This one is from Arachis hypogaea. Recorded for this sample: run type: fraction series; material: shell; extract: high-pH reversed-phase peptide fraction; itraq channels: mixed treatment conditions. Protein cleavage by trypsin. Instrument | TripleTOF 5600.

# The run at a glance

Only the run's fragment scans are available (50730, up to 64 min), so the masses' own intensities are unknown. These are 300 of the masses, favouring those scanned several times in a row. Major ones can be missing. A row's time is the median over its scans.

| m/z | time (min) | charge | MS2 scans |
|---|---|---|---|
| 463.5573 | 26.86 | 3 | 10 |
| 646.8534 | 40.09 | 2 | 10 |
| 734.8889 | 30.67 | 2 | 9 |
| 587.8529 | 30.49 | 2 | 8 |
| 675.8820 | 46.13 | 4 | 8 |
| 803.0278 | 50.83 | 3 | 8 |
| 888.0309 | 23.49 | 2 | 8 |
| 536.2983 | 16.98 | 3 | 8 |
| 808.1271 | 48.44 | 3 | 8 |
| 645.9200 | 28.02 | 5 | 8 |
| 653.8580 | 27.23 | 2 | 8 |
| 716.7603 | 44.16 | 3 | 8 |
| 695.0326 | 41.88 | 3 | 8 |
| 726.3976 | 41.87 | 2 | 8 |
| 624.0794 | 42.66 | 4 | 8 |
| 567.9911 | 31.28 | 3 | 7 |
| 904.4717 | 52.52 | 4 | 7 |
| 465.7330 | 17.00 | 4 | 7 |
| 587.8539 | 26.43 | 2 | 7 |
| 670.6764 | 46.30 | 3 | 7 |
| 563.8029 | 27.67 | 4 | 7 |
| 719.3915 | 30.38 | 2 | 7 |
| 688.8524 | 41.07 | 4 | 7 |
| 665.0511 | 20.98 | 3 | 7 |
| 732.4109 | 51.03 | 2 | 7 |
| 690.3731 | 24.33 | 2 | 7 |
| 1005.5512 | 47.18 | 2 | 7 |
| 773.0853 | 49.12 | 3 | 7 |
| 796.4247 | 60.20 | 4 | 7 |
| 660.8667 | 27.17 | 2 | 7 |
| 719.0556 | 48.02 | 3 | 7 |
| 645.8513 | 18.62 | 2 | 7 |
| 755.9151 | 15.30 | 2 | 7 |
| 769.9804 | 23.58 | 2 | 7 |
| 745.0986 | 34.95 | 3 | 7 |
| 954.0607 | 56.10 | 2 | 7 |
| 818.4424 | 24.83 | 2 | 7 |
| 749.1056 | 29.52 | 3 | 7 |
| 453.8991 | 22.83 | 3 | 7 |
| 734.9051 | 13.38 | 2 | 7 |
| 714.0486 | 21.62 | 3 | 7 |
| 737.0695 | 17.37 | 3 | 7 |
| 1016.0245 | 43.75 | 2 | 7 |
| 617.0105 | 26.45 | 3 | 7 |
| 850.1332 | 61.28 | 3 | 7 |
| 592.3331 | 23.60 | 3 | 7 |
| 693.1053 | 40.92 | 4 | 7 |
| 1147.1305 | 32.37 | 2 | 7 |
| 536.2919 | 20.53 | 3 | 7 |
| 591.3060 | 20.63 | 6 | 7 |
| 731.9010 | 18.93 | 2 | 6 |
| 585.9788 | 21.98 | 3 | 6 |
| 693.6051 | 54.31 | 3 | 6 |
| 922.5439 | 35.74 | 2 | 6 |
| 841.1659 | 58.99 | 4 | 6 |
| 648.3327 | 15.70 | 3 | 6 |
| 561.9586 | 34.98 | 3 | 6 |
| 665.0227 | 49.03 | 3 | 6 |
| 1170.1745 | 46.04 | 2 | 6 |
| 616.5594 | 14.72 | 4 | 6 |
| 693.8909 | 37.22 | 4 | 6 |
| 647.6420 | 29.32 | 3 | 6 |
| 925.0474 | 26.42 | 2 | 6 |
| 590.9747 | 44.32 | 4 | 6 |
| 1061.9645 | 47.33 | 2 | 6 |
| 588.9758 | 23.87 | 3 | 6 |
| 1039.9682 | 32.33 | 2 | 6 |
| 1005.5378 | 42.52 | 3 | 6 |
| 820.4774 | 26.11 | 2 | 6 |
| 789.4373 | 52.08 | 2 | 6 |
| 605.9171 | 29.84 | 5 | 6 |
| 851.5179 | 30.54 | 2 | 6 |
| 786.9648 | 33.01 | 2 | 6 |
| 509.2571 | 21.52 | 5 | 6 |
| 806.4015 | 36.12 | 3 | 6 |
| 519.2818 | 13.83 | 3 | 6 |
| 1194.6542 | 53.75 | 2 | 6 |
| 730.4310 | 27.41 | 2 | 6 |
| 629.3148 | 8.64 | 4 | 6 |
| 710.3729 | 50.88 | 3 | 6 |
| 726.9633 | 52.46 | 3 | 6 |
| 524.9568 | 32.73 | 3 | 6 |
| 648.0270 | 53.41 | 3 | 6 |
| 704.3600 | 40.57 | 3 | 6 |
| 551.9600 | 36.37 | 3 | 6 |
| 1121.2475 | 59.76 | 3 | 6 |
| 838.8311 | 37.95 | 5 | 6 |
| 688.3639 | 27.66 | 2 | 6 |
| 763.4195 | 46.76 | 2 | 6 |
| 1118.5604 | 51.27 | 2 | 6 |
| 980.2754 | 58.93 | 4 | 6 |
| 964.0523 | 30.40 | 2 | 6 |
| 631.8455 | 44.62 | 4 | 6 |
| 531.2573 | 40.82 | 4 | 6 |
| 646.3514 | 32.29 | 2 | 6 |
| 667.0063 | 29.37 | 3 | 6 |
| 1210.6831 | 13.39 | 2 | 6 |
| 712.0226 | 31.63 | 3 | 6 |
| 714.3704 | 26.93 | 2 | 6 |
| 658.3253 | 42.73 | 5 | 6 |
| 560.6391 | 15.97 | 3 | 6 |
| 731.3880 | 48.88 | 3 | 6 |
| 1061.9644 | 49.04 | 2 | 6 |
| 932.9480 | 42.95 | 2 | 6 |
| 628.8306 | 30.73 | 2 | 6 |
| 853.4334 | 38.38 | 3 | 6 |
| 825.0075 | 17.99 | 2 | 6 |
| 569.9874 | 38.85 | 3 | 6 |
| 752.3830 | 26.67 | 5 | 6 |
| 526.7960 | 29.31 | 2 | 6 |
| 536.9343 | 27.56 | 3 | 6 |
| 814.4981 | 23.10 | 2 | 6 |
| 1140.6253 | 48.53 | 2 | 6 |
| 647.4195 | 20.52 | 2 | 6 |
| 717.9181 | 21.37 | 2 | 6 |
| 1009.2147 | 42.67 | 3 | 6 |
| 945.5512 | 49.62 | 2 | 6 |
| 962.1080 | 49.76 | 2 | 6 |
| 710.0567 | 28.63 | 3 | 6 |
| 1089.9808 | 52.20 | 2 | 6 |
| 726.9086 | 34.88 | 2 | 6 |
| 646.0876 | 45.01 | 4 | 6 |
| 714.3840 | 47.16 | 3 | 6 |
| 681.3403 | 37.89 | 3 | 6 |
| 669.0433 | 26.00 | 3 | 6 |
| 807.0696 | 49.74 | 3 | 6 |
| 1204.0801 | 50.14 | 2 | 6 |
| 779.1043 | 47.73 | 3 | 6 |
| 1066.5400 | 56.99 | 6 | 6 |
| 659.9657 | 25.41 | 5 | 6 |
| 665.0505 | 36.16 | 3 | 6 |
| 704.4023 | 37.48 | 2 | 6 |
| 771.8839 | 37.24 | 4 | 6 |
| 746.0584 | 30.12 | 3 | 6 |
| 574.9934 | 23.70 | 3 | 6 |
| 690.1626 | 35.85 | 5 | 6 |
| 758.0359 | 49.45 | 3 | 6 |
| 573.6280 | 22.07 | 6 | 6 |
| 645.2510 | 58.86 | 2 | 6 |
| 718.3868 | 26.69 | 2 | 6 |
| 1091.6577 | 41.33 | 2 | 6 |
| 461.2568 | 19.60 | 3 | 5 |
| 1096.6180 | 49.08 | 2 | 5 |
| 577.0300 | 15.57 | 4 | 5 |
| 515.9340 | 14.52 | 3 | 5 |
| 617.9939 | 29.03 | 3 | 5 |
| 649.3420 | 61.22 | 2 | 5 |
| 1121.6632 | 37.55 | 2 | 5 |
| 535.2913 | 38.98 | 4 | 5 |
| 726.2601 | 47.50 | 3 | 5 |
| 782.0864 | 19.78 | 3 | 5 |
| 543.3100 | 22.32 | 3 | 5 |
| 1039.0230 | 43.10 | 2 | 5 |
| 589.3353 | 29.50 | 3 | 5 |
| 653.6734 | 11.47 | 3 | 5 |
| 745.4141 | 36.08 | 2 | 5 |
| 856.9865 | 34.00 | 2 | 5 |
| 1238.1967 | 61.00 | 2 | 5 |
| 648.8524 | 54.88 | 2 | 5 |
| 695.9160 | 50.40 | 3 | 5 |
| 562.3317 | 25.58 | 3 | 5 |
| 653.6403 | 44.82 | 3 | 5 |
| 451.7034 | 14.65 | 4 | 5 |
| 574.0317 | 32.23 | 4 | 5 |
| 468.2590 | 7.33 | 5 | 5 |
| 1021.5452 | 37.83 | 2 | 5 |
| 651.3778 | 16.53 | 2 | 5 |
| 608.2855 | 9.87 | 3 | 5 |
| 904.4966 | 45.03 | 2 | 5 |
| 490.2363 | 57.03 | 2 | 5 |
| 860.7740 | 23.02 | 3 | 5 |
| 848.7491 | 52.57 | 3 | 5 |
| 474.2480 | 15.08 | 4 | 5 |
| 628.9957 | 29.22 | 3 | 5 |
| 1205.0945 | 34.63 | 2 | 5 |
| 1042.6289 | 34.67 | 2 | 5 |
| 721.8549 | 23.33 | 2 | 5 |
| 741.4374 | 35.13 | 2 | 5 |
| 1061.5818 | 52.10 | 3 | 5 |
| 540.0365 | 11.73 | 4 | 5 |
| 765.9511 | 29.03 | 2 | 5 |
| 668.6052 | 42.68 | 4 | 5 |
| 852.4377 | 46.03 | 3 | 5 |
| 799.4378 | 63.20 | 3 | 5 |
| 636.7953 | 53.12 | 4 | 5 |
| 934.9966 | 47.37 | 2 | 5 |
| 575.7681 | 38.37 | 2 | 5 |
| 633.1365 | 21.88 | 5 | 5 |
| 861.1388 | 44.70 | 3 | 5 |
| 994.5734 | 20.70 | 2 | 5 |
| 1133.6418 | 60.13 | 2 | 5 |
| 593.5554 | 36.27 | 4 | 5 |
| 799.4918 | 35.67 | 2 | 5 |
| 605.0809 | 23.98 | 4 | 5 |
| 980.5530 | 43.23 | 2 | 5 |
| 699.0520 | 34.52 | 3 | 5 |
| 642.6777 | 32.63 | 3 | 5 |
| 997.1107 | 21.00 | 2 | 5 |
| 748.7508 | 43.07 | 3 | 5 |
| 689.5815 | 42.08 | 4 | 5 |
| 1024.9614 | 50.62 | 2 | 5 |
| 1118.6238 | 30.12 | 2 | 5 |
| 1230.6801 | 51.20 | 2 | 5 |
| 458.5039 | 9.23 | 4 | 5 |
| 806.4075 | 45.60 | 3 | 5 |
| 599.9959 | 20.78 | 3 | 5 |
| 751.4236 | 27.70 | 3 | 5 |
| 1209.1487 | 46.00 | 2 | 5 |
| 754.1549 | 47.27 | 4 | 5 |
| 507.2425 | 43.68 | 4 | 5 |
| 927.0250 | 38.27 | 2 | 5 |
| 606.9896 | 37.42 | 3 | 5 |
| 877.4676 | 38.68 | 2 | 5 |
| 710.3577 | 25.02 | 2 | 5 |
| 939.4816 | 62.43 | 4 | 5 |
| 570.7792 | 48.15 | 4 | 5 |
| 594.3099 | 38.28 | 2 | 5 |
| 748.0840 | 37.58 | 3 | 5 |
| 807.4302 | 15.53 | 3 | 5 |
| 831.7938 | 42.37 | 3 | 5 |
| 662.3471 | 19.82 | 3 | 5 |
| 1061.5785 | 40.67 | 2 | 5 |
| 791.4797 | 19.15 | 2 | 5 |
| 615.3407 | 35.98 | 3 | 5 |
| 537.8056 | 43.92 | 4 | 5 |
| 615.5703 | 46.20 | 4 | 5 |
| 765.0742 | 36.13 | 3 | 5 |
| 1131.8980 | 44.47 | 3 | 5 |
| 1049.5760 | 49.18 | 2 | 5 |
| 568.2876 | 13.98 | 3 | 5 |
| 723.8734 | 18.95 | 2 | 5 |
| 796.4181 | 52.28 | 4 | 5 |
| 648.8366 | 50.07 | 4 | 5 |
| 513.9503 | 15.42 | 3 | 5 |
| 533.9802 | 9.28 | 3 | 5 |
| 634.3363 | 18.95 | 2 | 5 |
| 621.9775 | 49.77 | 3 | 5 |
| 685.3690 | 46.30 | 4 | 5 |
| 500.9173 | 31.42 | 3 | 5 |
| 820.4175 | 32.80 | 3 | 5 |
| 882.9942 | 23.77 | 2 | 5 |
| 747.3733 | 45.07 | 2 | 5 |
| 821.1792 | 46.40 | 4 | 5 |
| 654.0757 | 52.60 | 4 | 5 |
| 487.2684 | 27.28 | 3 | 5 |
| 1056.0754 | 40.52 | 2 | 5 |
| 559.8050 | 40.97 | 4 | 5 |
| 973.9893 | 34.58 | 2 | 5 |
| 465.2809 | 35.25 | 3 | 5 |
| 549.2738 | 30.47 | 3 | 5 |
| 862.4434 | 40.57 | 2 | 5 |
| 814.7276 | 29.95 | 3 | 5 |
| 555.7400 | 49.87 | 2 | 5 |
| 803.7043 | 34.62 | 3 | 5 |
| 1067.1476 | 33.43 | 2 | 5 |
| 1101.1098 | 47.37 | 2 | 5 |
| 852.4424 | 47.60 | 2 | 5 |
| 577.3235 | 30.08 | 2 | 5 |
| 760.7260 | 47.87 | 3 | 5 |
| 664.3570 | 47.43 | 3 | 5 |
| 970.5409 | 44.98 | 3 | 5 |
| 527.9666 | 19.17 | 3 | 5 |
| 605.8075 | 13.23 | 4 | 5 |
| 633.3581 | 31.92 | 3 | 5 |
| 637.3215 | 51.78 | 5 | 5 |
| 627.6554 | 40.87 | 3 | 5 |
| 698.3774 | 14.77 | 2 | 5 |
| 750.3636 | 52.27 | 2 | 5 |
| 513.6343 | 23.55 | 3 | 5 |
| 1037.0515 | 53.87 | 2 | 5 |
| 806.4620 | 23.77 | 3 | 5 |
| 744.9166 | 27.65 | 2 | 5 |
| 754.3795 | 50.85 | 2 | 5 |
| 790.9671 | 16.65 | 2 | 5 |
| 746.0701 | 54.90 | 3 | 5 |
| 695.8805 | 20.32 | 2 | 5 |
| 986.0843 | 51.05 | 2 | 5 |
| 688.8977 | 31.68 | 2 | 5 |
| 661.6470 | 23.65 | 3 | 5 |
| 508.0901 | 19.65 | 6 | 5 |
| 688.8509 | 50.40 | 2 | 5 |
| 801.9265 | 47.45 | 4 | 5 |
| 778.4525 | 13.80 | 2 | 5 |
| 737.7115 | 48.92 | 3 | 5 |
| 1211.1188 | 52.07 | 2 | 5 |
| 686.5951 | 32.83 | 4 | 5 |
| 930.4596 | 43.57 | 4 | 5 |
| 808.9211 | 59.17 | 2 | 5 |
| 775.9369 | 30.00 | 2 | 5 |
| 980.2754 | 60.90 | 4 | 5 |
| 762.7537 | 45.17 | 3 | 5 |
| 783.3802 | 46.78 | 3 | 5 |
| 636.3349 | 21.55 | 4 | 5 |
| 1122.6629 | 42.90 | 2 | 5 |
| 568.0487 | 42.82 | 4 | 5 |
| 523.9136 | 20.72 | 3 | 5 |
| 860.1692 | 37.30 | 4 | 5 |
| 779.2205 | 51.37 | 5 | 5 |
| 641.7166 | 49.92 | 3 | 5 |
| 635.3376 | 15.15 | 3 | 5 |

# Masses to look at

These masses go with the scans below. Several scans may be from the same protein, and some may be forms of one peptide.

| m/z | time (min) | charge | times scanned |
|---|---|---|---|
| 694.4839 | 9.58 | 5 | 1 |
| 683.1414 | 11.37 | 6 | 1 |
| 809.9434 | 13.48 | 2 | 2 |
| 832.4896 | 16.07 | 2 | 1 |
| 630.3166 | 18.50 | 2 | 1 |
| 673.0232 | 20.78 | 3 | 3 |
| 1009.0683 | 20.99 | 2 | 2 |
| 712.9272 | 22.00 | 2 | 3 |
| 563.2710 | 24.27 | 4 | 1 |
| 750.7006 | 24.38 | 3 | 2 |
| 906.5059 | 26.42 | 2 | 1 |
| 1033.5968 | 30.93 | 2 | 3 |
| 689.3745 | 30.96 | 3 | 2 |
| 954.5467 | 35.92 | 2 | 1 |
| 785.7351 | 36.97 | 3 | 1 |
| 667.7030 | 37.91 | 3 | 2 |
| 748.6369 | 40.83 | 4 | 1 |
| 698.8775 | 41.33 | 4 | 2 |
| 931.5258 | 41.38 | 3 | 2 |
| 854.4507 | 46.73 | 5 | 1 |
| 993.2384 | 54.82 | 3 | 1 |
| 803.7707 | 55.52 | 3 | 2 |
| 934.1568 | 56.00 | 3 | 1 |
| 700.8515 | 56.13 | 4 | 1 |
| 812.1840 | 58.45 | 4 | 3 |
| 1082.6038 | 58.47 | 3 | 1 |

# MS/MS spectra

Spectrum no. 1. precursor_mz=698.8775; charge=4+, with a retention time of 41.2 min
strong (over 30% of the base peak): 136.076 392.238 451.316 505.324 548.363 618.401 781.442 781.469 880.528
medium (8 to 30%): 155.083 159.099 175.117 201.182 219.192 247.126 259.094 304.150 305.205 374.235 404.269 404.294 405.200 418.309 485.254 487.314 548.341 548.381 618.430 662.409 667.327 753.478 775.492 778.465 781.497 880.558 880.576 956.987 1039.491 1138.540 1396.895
Explained peaks: b3 at 618.401, y2 at 548.363, immonium Y at 136.076, b4 at 781.469, b2 at 505.324, b1 at 392.238, y1 at 451.316, y3 at 662.409, b5 at 880.558, b2-18 at 487.314, y15(2+) at 956.987, y4 at 775.492, a4 at 753.478
Match: [+304.2054]-SILYVPGMGPLNNEEVINPK[+304.2054]
Probability correct: 90%
Other candidates: n/a
Source protein: Histidine kinase/HSP90-like ATPase domain-containing protein (Ahy_B05g076766, A0A444Z3X1)

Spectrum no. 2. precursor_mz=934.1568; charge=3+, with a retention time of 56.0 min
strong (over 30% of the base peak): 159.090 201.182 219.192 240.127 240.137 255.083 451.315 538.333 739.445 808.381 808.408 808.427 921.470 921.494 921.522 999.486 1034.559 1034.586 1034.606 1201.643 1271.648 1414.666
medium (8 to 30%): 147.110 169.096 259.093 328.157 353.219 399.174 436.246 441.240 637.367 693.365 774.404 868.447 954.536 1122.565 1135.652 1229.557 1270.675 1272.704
Explained peaks: b7 at 1034.586, b6 at 921.494, y1 at 451.315, y9 at 1414.666, immonium W at 159.090, b5 at 808.427, b1 at 436.246, int IPAA at 353.219
Match: [+304.2054]-MASVDIIPAALWNDMENSSK[+304.2054]
Probability correct: 90%
Other candidates: n/a
Source protein: DNA gyrase subunit A, chloroplastic/mitochondrial (Ahy_A10g047099, A0A445B1K5)

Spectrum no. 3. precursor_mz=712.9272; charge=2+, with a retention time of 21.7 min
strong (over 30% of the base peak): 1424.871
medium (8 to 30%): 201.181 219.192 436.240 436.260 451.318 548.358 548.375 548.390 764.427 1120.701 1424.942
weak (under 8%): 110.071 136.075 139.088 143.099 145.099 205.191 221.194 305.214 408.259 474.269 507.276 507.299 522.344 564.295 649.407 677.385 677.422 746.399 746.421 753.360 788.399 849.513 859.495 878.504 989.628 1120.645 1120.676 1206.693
Explained peaks: p at 1424.871, y2 at 548.375, y1 at 451.318, b1 at 436.260, b5 at 764.427, b6-18 at 859.495, whole tag at 305.214, b4 at 677.385, b5-18 at 746.421, y7 at 989.628, a1 at 408.259, b2 at 507.299
Match: [+304.2054]-MAGLSIPK[+304.2054]
Probability correct: 99%
Other candidates: n/a
Source protein: Lysine--tRNA ligase (Ahy_A01g001534, A0A445ENV4)

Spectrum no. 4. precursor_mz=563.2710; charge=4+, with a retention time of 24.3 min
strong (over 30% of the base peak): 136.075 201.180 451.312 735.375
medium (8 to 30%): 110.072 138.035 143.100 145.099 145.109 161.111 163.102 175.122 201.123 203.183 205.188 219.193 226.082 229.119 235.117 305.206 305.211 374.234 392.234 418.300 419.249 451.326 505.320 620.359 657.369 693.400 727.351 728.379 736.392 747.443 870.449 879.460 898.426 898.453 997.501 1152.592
Explained peaks: b4 at 735.375, immonium Y at 136.075, y1 at 451.312, whole tag at 305.211, b1 at 392.234, y5 at 879.460, b5 at 898.453, b3 at 620.359, b2 at 505.320, y3 at 693.400, b6 at 997.501
Match: [+304.2054]-SLDDYVENMGENQK[+304.2054]
Probability correct: 90%
Other candidates: n/a
Source protein: Histidine kinase/HSP90-like ATPase domain-containing protein (Ahy_B05g076766, A0A444Z3X1)

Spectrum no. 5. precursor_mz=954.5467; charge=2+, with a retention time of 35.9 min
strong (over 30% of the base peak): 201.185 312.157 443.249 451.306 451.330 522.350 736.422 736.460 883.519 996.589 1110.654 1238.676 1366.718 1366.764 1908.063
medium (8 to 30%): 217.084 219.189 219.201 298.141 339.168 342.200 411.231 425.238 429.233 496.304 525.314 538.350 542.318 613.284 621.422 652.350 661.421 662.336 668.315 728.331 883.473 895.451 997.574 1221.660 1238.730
Explained peaks: p at 1908.063, y2 at 522.350, y7 at 1110.654, y5 at 883.519, b4 at 443.249, y9 at 1366.764, y4 at 736.460, y6 at 996.589, y3 at 621.422, b5 at 542.318, y8-17 at 1221.660, b3 at 342.200, int LDTV at 429.233, b8-17 at 895.451, int DT at 217.084, b4-18 at 425.238
Match: LLDTVQQNLFDVAK[+304.2054]
Probability correct: 99%
Other candidates: n/a
Source protein: proline--tRNA ligase (Ahy_A06g027203, A0A445CMW9)

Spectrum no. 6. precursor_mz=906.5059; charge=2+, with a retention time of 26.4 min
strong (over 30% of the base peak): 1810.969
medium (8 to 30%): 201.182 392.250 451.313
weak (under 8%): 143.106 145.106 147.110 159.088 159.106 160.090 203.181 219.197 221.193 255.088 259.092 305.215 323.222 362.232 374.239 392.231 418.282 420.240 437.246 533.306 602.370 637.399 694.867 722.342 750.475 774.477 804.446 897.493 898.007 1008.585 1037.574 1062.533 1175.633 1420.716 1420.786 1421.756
Explained peaks: y1 at 451.313, b1 at 392.250, whole tag at 305.215, y2 at 637.399, p-18(2+) at 897.493, y3 at 750.475, b8 at 1175.633, b5 at 804.446, y5 at 1008.585, y9 at 1420.786, p-17(2+) at 898.007, b7 at 1062.533, b3 at 602.370
Match: [+304.2054]-SPLSDEEIWK[+304.2054]
Probability correct: 99%
Other candidates: n/a
Source protein: Protein CROWDED NUCLEI (Ahy_B01g053193, A0A445ARD3)

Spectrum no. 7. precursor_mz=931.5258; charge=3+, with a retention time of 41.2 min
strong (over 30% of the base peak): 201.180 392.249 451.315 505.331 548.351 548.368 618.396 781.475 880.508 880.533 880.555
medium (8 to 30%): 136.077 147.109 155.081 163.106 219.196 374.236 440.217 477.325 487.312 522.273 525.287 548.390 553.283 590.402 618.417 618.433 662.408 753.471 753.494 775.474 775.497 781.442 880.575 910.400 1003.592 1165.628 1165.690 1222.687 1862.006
Same neutral mass as scan 1, at another charge and at about the same time. The peaks in common include scan 1's b1, b2, b4, b5, y1, y2, y3 and y4.
Explained peaks: b4 at 781.475, y2 at 548.368, y1 at 451.315, b5 at 880.555, b1 at 392.249, b2 at 505.331, b3 at 618.417, y4 at 775.497, y3 at 662.408, int PG at 155.081, a2 at 477.325, immonium Y at 136.077, y6 at 1003.592, b9 at 1222.687, b2-18 at 487.312, int PGMGPL at 553.283
Match: [+304.2054]-SILYVPGMGPLNNEEVINPK[+304.2054]
Probability correct: 99%
Other candidates: n/a
Source protein: Histidine kinase/HSP90-like ATPase domain-containing protein (Ahy_B05g076766, A0A444Z3X1)

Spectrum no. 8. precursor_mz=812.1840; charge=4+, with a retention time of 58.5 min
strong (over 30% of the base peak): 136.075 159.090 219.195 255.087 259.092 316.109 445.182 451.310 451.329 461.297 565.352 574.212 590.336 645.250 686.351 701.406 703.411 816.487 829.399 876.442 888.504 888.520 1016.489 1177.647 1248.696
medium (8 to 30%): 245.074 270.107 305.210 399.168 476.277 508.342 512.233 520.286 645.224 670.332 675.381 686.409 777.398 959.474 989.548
Explained peaks: y1 at 451.310, y9 at 1177.647, y3 at 565.352, immonium Y at 136.075, b5 at 816.487, b3 at 590.336, b4 at 703.411, whole tag at 305.210, y2 at 508.342
Match: [+304.2054]-AVDLLYDTALISSGFTPDSPAELGGK[+304.2054]
Probability correct: 60%
Other candidates: n/a
Source protein: Histidine kinase/HSP90-like ATPase domain-containing protein (Ahy_B05g076766, A0A444Z3X1), if the peptide is right

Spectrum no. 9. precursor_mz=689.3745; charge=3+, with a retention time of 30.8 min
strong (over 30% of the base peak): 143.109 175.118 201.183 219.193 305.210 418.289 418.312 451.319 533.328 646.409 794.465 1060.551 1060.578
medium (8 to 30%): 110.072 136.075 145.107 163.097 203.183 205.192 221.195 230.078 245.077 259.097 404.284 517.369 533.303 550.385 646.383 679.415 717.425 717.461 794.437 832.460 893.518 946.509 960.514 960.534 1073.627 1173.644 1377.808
Explained peaks: b2 at 533.328, y1 at 451.319, b7 at 1060.551, b1 at 418.289, y4 at 794.465, b3 at 646.409, whole tag at 305.210, y2 at 550.385, b6 at 946.509, y5 at 893.518, b8 at 1173.644
Match: [+304.2054]-IDIANDNLVDEVK[+304.2054]
Probability correct: 99%
Other candidates: n/a
Source protein: proline--tRNA ligase (Ahy_A06g027203, A0A445CMW9)

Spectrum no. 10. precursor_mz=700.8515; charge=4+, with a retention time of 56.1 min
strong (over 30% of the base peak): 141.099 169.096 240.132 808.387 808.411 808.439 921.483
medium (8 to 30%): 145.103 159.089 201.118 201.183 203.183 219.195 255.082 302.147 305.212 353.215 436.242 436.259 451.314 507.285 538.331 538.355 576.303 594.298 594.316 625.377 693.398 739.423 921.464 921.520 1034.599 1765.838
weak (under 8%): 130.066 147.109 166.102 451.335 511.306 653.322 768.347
The same neutral mass as scan 2, at another charge and at about the same time. Recurring here: scan 2's b5, b6, b7 and y1.
Explained peaks: b5 at 808.411, int PAA at 240.132, b6 at 921.483, b2 at 507.285, y1 at 451.314, b1 at 436.259, y4 at 739.423, b3 at 594.316, b3-18 at 576.303, whole tag at 305.212, int IPAA at 353.215, immonium W at 159.089, y2 at 538.355, y3 at 625.377, b4 at 693.398, b7 at 1034.599
Match: [+304.2054]-MASVDIIPAALWNDMENSSK[+304.2054]
Probability correct: 99%
Other candidates: n/a
Source protein: DNA gyrase subunit A, chloroplastic/mitochondrial (Ahy_A10g047099, A0A445B1K5)

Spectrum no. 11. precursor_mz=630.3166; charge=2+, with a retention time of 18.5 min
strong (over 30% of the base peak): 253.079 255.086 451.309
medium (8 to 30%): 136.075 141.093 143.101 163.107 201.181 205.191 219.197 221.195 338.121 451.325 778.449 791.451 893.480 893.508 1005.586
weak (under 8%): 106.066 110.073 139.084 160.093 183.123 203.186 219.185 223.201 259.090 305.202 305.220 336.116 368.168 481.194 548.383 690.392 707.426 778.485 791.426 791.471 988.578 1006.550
Explained peaks: b4-18 at 791.426
Match: [+304.2054]-DIEFM[+15.9949]ER
Probability correct: 60%
Other candidates: n/a
Source protein: Obg-like ATPase 1 (Ahy_B04g069871, A0A444ZDX5), if the peptide is right

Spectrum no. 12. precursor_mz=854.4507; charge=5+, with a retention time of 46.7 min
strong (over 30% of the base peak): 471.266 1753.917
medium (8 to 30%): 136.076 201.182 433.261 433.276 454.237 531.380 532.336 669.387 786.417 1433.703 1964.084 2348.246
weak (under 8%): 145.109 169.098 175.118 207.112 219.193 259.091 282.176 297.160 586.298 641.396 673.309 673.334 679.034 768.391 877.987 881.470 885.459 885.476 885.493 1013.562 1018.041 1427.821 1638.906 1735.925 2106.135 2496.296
Explained peaks: y4 at 471.266, b10 at 1753.917, immonium Y at 136.076, b2 at 532.336, b3 at 669.387, b12 at 1964.084, y7 at 786.417, b1 at 433.276, b16 at 2348.246, y4-17 at 454.237, y13 at 1433.703, b14 at 2106.135, b7 at 1427.821, y1 at 175.118, b5 at 881.470, b9 at 1638.906, a3 at 641.396, y8 at 885.476, y6 at 673.334, b10-18 at 1735.925, y5 at 586.298, int PA at 169.098, y7-18 at 768.391, b13(3+) at 679.034
Match: [+304.2054]-QVHPDK[+304.2054]NPNDPLAAQNFQVLGEAYQVLSDPAQR
Probability correct: 99%
Other candidates: n/a
Source protein: J domain-containing protein (Ahy_B06g085851, A0A444YVX1)

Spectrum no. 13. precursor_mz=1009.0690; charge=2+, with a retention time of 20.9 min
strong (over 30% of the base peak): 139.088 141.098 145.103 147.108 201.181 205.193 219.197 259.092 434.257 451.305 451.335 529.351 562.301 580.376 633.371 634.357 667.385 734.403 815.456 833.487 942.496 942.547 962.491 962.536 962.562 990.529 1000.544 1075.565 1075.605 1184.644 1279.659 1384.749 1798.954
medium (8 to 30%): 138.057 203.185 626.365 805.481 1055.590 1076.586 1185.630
Explained peaks: b1 at 434.257, y6 at 942.496, b4 at 734.403, b6 at 962.491, b2 at 562.301, y3 at 667.385, y1 at 451.305, b7 at 1075.605, b5-18 at 815.456, b9 at 1279.659, y8 at 1184.644, y10 at 1384.749, p-17(2+) at 1000.544, y7 at 1055.590
Match: [+304.2054]-EQATVEIGFASEK[+304.2054]
Probability correct: 99%
Other candidates: n/a
Source protein: Protein RETICULATA-RELATED 3 (Ahy_B04g071573, A0A444ZL37)

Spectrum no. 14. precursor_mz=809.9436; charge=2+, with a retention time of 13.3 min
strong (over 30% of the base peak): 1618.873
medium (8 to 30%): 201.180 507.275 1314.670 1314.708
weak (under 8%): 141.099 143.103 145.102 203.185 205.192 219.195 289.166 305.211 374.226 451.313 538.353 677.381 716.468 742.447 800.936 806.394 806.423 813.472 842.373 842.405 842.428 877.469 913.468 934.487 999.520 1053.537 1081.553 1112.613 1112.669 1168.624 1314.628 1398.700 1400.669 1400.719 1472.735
Explained peaks: b2 at 507.275, y8 at 1112.613, y1 at 451.313, b4 at 677.381, b5 at 806.423, y2 at 538.353, b8 at 1081.553, y4 at 742.447, b6 at 877.469, b7 at 934.487, y5 at 813.472, p-18(2+) at 800.936
Match: [+304.2054]-SDLGEAGFSK[+304.2054]
Probability correct: 99%
Other candidates: n/a
Source protein: Lysine--tRNA ligase (Ahy_A01g001534, A0A445ENV4)

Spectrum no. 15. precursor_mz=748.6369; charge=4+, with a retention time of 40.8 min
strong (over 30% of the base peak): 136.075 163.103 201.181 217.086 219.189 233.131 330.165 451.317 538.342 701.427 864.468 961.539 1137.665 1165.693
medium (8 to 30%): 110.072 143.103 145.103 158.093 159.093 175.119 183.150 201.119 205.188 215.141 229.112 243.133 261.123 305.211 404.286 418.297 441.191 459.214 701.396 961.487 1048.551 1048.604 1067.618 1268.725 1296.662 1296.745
Explained peaks: immonium Y at 136.075, y1 at 451.317, b2 at 217.086, y5 at 961.539, y4 at 864.468, y2 at 538.342, b3 at 330.165, y3 at 701.427, b4 at 459.214, whole tag at 305.211, b4-18 at 441.191
Match: TDLEIPIAIRPTSETVMYPYYSK[+304.2054]
Probability correct: 90%
Other candidates: n/a
Source protein: proline--tRNA ligase (Ahy_A06g027203, A0A445CMW9)

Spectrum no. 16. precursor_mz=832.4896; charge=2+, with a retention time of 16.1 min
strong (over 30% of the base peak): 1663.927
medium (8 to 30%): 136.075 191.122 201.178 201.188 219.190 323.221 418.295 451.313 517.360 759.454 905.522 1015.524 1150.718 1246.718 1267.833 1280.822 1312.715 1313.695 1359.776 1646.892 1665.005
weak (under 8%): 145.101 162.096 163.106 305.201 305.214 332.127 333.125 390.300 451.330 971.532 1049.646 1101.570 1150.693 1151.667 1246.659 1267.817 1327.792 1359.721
Explained peaks: y1 at 451.313, b1 at 418.295, b2 at 517.360, b5 at 759.454, y5 at 905.522, y9 at 1246.718, b7 at 971.532, a1 at 390.300
Match: [+304.2054]-IVGANPDEIK[+304.2054]
Probability correct: 99%
Other candidates: n/a
Source protein: Thioredoxin domain-containing protein (Ahy_B08g093147, A0A444Y5J4)

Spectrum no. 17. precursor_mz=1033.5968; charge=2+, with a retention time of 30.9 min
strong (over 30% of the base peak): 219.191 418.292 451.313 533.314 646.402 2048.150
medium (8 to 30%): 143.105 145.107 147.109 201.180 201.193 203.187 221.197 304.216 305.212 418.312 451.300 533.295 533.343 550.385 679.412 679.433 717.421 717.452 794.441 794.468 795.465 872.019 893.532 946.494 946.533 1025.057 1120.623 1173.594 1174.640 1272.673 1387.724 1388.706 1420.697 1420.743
The same neutral mass as scan 9, at another charge and at about the same time. Recurring here: scan 9's b1, b3, y1, y2, y4 and y5.
Explained peaks: b2 at 533.314, b1 at 418.292, y1 at 451.313, b3 at 646.402, whole tag at 305.212, y10 at 1420.743, y3 at 679.433, y2 at 550.385, b4 at 717.452, y5 at 893.532, b6 at 946.533, y7 at 1120.623, b10 at 1387.724, p-17(2+) at 1025.057, y4 at 794.468
Match: [+304.2054]-IDIANDNLVDEVK[+304.2054]
Probability correct: 99%
Other candidates: n/a
Source protein: proline--tRNA ligase (Ahy_A06g027203, A0A445CMW9)

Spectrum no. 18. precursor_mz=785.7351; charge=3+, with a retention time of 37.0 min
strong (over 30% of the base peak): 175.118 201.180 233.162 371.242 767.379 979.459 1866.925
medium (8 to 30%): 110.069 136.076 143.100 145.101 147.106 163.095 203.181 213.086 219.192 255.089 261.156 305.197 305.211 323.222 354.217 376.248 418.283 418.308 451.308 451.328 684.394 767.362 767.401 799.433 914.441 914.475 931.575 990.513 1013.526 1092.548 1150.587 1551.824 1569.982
Explained peaks: y3 at 371.242, y1 at 175.118, b4 at 767.379, b6 at 979.459, immonium H at 110.069, whole tag at 305.211, b1 at 376.248, y8 at 914.441, y9 at 1013.526, y10 at 1150.587, y7 at 799.433, b7 at 1092.548, int DP at 213.086, y6 at 684.394, y3-17 at 354.217
Match: [+304.2054]-AFEDPDIIHVDDVVDPVR
Probability correct: 99%
Other candidates: n/a
Source protein: Obg-like ATPase 1 (Ahy_B04g069871, A0A444ZDX5)

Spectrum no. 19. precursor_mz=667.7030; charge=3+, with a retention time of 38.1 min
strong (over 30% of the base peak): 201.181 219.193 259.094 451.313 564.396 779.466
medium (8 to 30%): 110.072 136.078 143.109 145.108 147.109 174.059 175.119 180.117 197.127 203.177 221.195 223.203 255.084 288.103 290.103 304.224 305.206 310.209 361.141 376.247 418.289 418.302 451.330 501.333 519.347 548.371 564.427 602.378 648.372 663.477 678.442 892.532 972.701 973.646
Explained peaks: y1 at 451.313, y2 at 564.396, b4 at 779.466, b1 at 418.302, b2-18 at 501.333, b5 at 892.532, b3-18 at 648.372, b3-64 at 602.378, y3 at 678.442, b2 at 519.347
Match: [+304.2054]-LTM[+15.9949]LLTDSQNIK[+304.2054]
Probability correct: 99%
Other candidates: n/a
Source protein: Lysine--tRNA ligase (Ahy_A01g001534, A0A445ENV4)

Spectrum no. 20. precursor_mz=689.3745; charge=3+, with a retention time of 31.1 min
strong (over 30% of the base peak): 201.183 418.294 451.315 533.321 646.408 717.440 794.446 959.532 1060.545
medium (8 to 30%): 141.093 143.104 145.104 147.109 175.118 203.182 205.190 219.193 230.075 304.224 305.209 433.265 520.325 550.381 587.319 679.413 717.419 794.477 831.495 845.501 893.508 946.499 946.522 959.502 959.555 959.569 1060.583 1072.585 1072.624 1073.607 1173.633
The same precursor as scan 9 and at about the same time. Shared peaks include that scan's b2, b3, b6, b7, b8, y1, y2 and y5.
Explained peaks: b2 at 533.321, b1 at 418.294, b3 at 646.408, b7 at 1060.545, y1 at 451.315, b4 at 717.440, y4 at 794.446, y2 at 550.381, b6 at 946.522, whole tag at 305.209, y5 at 893.508, y3 at 679.413, b8 at 1173.633, int ND at 230.075, b5 at 831.495
Match: [+304.2054]-IDIANDNLVDEVK[+304.2054]
Probability correct: 99%
Other candidates: n/a
Source protein: proline--tRNA ligase (Ahy_A06g027203, A0A445CMW9)

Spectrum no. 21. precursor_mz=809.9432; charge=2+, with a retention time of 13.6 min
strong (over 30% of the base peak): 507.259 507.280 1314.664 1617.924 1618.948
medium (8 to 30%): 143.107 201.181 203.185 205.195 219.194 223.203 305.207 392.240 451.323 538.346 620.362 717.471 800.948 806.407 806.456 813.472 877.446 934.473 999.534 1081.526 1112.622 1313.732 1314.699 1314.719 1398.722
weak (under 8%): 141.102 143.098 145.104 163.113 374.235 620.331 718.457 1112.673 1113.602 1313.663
The same precursor as scan 14 and at about the same time. Recurring here: that scan's b2, b5, b7, y1, y2, y5 and y8.
Explained peaks: b2 at 507.280, y1 at 451.323, b5 at 806.407, p-18(2+) at 800.948, y8 at 1112.622, y5 at 813.472, b3 at 620.362, b6 at 877.446, b8 at 1081.526, y2 at 538.346, b7 at 934.473, y7 at 999.534, b1 at 392.240
Match: [+304.2054]-SDLGEAGFSK[+304.2054]
Probability correct: 99%
Other candidates: n/a
Source protein: Lysine--tRNA ligase (Ahy_A01g001534, A0A445ENV4)

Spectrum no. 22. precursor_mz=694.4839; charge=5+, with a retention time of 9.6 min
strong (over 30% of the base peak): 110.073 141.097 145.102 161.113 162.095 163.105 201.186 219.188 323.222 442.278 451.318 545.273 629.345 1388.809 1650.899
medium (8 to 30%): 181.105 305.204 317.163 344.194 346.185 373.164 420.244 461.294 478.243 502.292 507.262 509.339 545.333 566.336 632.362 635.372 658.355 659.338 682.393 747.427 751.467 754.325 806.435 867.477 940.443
Explained peaks: nothing assigned
Match: unassigned

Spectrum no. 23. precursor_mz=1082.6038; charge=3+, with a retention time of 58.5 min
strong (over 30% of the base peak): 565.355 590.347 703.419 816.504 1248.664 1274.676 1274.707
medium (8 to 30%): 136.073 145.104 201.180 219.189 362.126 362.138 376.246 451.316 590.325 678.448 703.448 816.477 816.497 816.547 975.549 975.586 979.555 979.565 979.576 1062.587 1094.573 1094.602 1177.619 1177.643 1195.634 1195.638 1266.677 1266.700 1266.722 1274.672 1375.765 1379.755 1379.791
Explained peaks: b5 at 816.504, b4 at 703.419, b3 at 590.347, b9-18 at 1248.664, y10 at 1274.676, y3 at 565.355, b9 at 1266.677, y7 at 975.586, y1 at 451.316, immonium Y at 136.073, b1 at 376.246, b7 at 1094.602, y4 at 678.448, b10 at 1379.755, y9 at 1177.643, y8 at 1062.587, b8 at 1195.638, b6 at 979.576, y11 at 1375.765
Match: [+304.2054]-AVDLLYDTALISSGFTPDSPAELGGK[+304.2054]
Probability correct: 99%
Other candidates: n/a
Source protein: Histidine kinase/HSP90-like ATPase domain-containing protein (Ahy_B05g076766, A0A444Z3X1)

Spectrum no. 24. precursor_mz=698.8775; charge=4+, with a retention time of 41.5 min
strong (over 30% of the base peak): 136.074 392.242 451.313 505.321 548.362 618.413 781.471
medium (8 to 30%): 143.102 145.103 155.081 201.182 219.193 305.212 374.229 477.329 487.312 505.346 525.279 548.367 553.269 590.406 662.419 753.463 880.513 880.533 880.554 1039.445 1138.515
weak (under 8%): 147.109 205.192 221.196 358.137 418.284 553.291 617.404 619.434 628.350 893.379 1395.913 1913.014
Same precursor as scan 1 and at about the same time. Recurring here: that scan's b1, b2, b3, b4, b5, y1, y2 and y3.
Explained peaks: b3 at 618.413, b4 at 781.471, immonium Y at 136.074, y1 at 451.313, b2 at 505.321, b1 at 392.242, b5 at 880.554, int PG at 155.081, whole tag at 305.212, a2 at 477.329, y3 at 662.419, y2 at 548.367, b2-18 at 487.312, a3 at 590.406, int NNE at 358.137, y15 at 1913.014
Match: [+304.2054]-SILYVPGMGPLNNEEVINPK[+304.2054]
Probability correct: 90%
Other candidates: n/a
Source protein: Histidine kinase/HSP90-like ATPase domain-containing protein (Ahy_B05g076766, A0A444Z3X1)

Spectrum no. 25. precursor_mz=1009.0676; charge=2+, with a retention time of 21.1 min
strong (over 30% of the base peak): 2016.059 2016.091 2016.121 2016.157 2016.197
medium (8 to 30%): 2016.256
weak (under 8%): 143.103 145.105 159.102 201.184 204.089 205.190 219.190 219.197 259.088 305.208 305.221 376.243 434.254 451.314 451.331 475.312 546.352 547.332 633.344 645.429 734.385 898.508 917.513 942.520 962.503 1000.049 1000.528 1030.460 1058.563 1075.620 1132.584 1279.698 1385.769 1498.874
The same precursor as scan 13 and at about the same time. The peaks in common include that scan's b1, b6 and y1.
Explained peaks: b6 at 962.503, b1 at 434.254, b3 at 633.344, p-18(2+) at 1000.049, y6 at 942.520, p-17(2+) at 1000.528, b7-17 at 1058.563, b8 at 1132.584, y1 at 451.314, b4 at 734.385, whole tag at 305.208, b9 at 1279.698
Match: [+304.2054]-EQATVEIGFASEK[+304.2054]
Probability correct: 90%
Other candidates: n/a
Source protein: Protein RETICULATA-RELATED 3 (Ahy_B04g071573, A0A444ZL37)

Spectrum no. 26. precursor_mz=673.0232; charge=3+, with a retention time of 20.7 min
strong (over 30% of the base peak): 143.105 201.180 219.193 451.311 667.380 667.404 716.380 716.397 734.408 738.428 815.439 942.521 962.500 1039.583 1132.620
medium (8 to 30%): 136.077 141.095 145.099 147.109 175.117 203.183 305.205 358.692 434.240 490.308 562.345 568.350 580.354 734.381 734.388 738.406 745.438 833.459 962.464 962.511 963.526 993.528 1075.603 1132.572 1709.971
The same neutral mass as scan 25, at another charge and at about the same time. The peaks in common include scan 25's b6, y1 and y6.
Explained peaks: y1 at 451.311, y3 at 667.404, y4 at 738.428, b8 at 1132.620, y6 at 942.521, b4-18 at 716.380, b4 at 734.408, y5-18(2+) at 434.240, y2 at 580.354, b5 at 833.459, y2-18 at 562.345, b6 at 962.511, b7 at 1075.603
Match: [+304.2054]-EQATVEIGFASEK[+304.2054]
Probability correct: 99%
Other candidates: n/a
Source protein: Protein RETICULATA-RELATED 3 (Ahy_B04g071573, A0A444ZL37)

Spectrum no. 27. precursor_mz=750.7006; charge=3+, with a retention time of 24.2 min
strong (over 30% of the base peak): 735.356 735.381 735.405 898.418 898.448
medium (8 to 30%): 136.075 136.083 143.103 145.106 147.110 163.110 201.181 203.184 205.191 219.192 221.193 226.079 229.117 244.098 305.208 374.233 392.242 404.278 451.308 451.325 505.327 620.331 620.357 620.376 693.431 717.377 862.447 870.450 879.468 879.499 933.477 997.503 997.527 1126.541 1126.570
The same neutral mass as scan 4, at another charge and at about the same time. Recurring here: that scan's b1, b2, b3, b4, b5 and b6.
Explained peaks: b4 at 735.381, b5 at 898.448, y1 at 451.325, immonium Y at 136.075, b6 at 997.503, a5 at 870.450, b7 at 1126.570, b1 at 392.242, y3 at 693.431, y5 at 879.499, b2 at 505.327, b3 at 620.357, b4-18 at 717.377, int LD at 229.117, y5-17 at 862.447
Match: [+304.2054]-SLDDYVENMGENQK[+304.2054]
Probability correct: 99%
Other candidates: n/a
Source protein: Histidine kinase/HSP90-like ATPase domain-containing protein (Ahy_B05g076766, A0A444Z3X1)

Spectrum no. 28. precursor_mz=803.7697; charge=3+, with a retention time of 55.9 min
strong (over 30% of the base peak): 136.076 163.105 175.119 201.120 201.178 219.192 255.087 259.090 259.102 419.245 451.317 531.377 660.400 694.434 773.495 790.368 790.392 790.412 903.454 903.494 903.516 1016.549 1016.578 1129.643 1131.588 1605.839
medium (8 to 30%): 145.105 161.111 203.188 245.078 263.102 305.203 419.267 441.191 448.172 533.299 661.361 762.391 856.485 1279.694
Explained peaks: b4 at 790.392, b6 at 1016.578, y1 at 175.119, y6 at 660.400, y10 at 1131.588, y7 at 773.495, b5 at 903.494, b7 at 1129.643, b2 at 533.299, b3 at 661.361
Match: [+304.2054]-NNQELLLFDENLATSLIR selected as M+2
Probability correct: 85%
Other candidates: [+304.2054]-NNQELLLFDEN[+0.9840]LATSLIR selected as M+1 (10%)
Source protein: Tubulin-specific chaperone D (Ahy_B09g099775, A0A444XUN8)

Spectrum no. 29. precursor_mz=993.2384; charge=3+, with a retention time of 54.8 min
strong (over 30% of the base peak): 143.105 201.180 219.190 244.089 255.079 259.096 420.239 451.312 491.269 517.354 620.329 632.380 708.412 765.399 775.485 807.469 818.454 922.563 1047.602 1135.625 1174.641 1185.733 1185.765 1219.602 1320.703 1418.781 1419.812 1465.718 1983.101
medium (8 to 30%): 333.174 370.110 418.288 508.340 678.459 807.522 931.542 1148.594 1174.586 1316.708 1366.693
Explained peaks: y1 at 451.312, b8 at 1174.641, y4 at 775.485, b3 at 632.380, b5 at 818.454, y8 at 1185.765, b1 at 420.239, b6 at 931.542
Match: [+304.2054]-DVLEGIQDVEGVSFPVLTPNLK[+304.2054]
Probability correct: 90%
Other candidates: n/a
Source protein: hydroxymethylglutaryl-CoA lyase (Ahy_A04g017695, A0A445DBS4)

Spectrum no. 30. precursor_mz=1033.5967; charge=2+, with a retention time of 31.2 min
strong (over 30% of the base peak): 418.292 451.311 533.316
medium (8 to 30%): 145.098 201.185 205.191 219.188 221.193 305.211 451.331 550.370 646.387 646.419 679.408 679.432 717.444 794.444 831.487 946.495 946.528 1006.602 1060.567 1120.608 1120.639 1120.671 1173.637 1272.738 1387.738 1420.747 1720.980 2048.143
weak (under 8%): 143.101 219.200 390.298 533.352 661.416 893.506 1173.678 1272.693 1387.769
The same precursor as scan 17 and at about the same time. Recurring here: that scan's b2, b4, b6, b10, y1, y3, y7 and y10.
Explained peaks: b2 at 533.316, b1 at 418.292, y1 at 451.311, b8 at 1173.637, b7 at 1060.567, b10 at 1387.738, y10 at 1420.747, b6 at 946.528, b3 at 646.419, whole tag at 305.211, b4 at 717.444, y3 at 679.432, y7 at 1120.639, b5 at 831.487, y4 at 794.444, y6 at 1006.602, y5 at 893.506, y3-18 at 661.416, b9 at 1272.693, y2-17 at 533.352, a1 at 390.298
Match: [+304.2054]-IDIANDNLVDEVK[+304.2054]
Probability correct: 99%
Other candidates: n/a
Source protein: proline--tRNA ligase (Ahy_A06g027203, A0A445CMW9)

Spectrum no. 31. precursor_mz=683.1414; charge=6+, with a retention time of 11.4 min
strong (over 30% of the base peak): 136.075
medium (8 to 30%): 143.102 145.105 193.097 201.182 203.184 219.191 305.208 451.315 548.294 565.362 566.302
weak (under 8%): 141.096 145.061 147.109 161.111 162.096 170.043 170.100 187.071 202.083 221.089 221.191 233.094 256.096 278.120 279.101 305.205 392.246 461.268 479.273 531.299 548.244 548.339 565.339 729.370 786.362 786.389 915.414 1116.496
Explained peaks: immonium Y at 136.075, y1 at 451.315, b3-18 at 548.294, y2 at 565.362, b3 at 566.302, int YG-28 at 193.097, b5 at 786.389, int GE at 187.071, y2-17 at 548.339, b2 at 479.273, int YG at 221.089, b2-18 at 461.268, b4 at 729.370, b1 at 392.246, b6 at 915.414, int SG at 145.061, b9 at 1116.496
Match: [+304.2054]-SSSYGESGGYGDQGGYDK[+304.2054]PSGGGGYGESGGYNK[+304.2054]
Probability correct: 90%
Other candidates: n/a
Source protein: Abscisic stress-ripening protein (Ahy_B09g099345, A0A444XUG3)

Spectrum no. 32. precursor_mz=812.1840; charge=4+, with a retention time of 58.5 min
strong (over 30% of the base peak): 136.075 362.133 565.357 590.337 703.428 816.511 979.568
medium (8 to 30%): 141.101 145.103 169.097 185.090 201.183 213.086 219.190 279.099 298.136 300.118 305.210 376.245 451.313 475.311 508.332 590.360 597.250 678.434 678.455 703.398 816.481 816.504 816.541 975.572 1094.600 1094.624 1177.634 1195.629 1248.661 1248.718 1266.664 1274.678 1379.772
The same neutral mass as scan 23, at another charge and at about the same time. Recurring here: scan 23's b9, b10, y1, y3, y4, y7, y9 and y10.
Explained peaks: b5 at 816.511, b4 at 703.428, y3 at 565.357, b3 at 590.337, immonium Y at 136.075, b6 at 979.568, y9 at 1177.634, b1 at 376.245, y1 at 451.313, b9-18 at 1248.661, y2 at 508.332, int PDS at 300.118, b2 at 475.311, y7 at 975.572, b7 at 1094.600, int PAE at 298.136, b8 at 1195.629, int PA at 169.097, b9 at 1266.664, int PD at 213.086, int PDSPAE at 597.250, b10 at 1379.772, y4 at 678.455, int PA-28 at 141.101, whole tag at 305.210, y10 at 1274.678, int SP at 185.090
Match: [+304.2054]-AVDLLYDTALISSGFTPDSPAELGGK[+304.2054]
Probability correct: 99%
Other candidates: n/a
Source protein: Histidine kinase/HSP90-like ATPase domain-containing protein (Ahy_B05g076766, A0A444Z3X1)

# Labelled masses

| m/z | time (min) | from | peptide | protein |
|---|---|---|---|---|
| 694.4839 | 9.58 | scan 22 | unassigned | - |
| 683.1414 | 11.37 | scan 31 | [+304.2054]-SSSYGESGGYGDQGGYDK[+304.2054]PSGGGGYGESGGYNK[+304.2054] | Abscisic stress-ripening protein (A0A444XUG3) |
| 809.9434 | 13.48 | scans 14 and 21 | [+304.2054]-SDLGEAGFSK[+304.2054] | Lysine--tRNA ligase (A0A445ENV4) |
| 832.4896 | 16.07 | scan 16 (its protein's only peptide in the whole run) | [+304.2054]-IVGANPDEIK[+304.2054] | Thioredoxin domain-containing protein (A0A444Y5J4) (rests on one peptide) |
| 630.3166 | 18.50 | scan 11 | [+304.2054]-DIEFM[+15.9949]ER (uncertain) | Obg-like ATPase 1 (A0A444ZDX5), if the peptide is right |
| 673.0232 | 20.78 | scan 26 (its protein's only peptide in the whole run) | [+304.2054]-EQATVEIGFASEK[+304.2054] | Protein RETICULATA-RELATED 3 (A0A444ZL37) (rests on one peptide) |
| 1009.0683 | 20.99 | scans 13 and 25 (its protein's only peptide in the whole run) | [+304.2054]-EQATVEIGFASEK[+304.2054] | Protein RETICULATA-RELATED 3 (A0A444ZL37) (rests on one peptide) |
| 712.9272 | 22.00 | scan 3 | [+304.2054]-MAGLSIPK[+304.2054] | Lysine--tRNA ligase (A0A445ENV4) |
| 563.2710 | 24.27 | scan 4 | [+304.2054]-SLDDYVENMGENQK[+304.2054] | Histidine kinase/HSP90-like ATPase domain-containing protein (A0A444Z3X1) |
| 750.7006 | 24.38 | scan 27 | [+304.2054]-SLDDYVENMGENQK[+304.2054] | Histidine kinase/HSP90-like ATPase domain-containing protein (A0A444Z3X1) |
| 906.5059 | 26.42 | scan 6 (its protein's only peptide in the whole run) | [+304.2054]-SPLSDEEIWK[+304.2054] | Protein CROWDED NUCLEI (A0A445ARD3) (rests on one peptide) |
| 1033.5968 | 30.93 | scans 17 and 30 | [+304.2054]-IDIANDNLVDEVK[+304.2054] | proline--tRNA ligase (A0A445CMW9) |
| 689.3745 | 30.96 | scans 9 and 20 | [+304.2054]-IDIANDNLVDEVK[+304.2054] | proline--tRNA ligase (A0A445CMW9) |
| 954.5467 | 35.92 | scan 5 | LLDTVQQNLFDVAK[+304.2054] | proline--tRNA ligase (A0A445CMW9) |
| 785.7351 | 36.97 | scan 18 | [+304.2054]-AFEDPDIIHVDDVVDPVR | Obg-like ATPase 1 (A0A444ZDX5) |
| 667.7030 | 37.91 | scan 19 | [+304.2054]-LTM[+15.9949]LLTDSQNIK[+304.2054] | Lysine--tRNA ligase (A0A445ENV4) |
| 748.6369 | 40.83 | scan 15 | TDLEIPIAIRPTSETVMYPYYSK[+304.2054] | proline--tRNA ligase (A0A445CMW9) |
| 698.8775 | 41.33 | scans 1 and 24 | [+304.2054]-SILYVPGMGPLNNEEVINPK[+304.2054] | Histidine kinase/HSP90-like ATPase domain-containing protein (A0A444Z3X1) |
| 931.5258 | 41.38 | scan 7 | [+304.2054]-SILYVPGMGPLNNEEVINPK[+304.2054] | Histidine kinase/HSP90-like ATPase domain-containing protein (A0A444Z3X1) |
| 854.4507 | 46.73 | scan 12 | [+304.2054]-QVHPDK[+304.2054]NPNDPLAAQNFQVLGEAYQVLSDPAQR | J domain-containing protein (A0A444YVX1) |
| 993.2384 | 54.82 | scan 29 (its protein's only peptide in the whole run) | [+304.2054]-DVLEGIQDVEGVSFPVLTPNLK[+304.2054] | hydroxymethylglutaryl-CoA lyase (A0A445DBS4) (rests on one peptide) |
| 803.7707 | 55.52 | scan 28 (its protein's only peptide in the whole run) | [+304.2054]-NNQELLLFDENLATSLIR selected as M+2 | Tubulin-specific chaperone D (A0A444XUN8) (rests on one peptide) |
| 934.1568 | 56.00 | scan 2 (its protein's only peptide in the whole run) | [+304.2054]-MASVDIIPAALWNDMENSSK[+304.2054] | DNA gyrase subunit A, chloroplastic/mitochondrial (A0A445B1K5) (rests on one peptide) |
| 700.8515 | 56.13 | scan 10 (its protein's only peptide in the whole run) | [+304.2054]-MASVDIIPAALWNDMENSSK[+304.2054] | DNA gyrase subunit A, chloroplastic/mitochondrial (A0A445B1K5) (rests on one peptide) |
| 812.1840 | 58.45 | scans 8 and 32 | [+304.2054]-AVDLLYDTALISSGFTPDSPAELGGK[+304.2054] | Histidine kinase/HSP90-like ATPase domain-containing protein (A0A444Z3X1) |
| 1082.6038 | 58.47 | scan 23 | [+304.2054]-AVDLLYDTALISSGFTPDSPAELGGK[+304.2054] | Histidine kinase/HSP90-like ATPase domain-containing protein (A0A444Z3X1) |

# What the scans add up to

- Scans 1, 4, 7, 23, 24, 27 and 32: 3 peptides of Histidine kinase/HSP90-like ATPase domain-containing protein (Ahy_B05g076766, A0A444Z3X1). These scans cover residues 391-410, 532-545 and 716-741 of its 800 residues. Scan 8 may belong here too.
- Scans 3, 14, 19 and 21: 3 peptides of Lysine--tRNA ligase (Ahy_A01g001534, A0A445ENV4). These scans cover residues 193-202, 460-467 and 609-620 of its 632 residues.
- Scans 5, 9, 15, 17, 20 and 30: 3 peptides of proline--tRNA ligase (Ahy_A06g027203, A0A445CMW9). These scans cover residues 123-145, 397-409 and 411-424 of its 510 residues.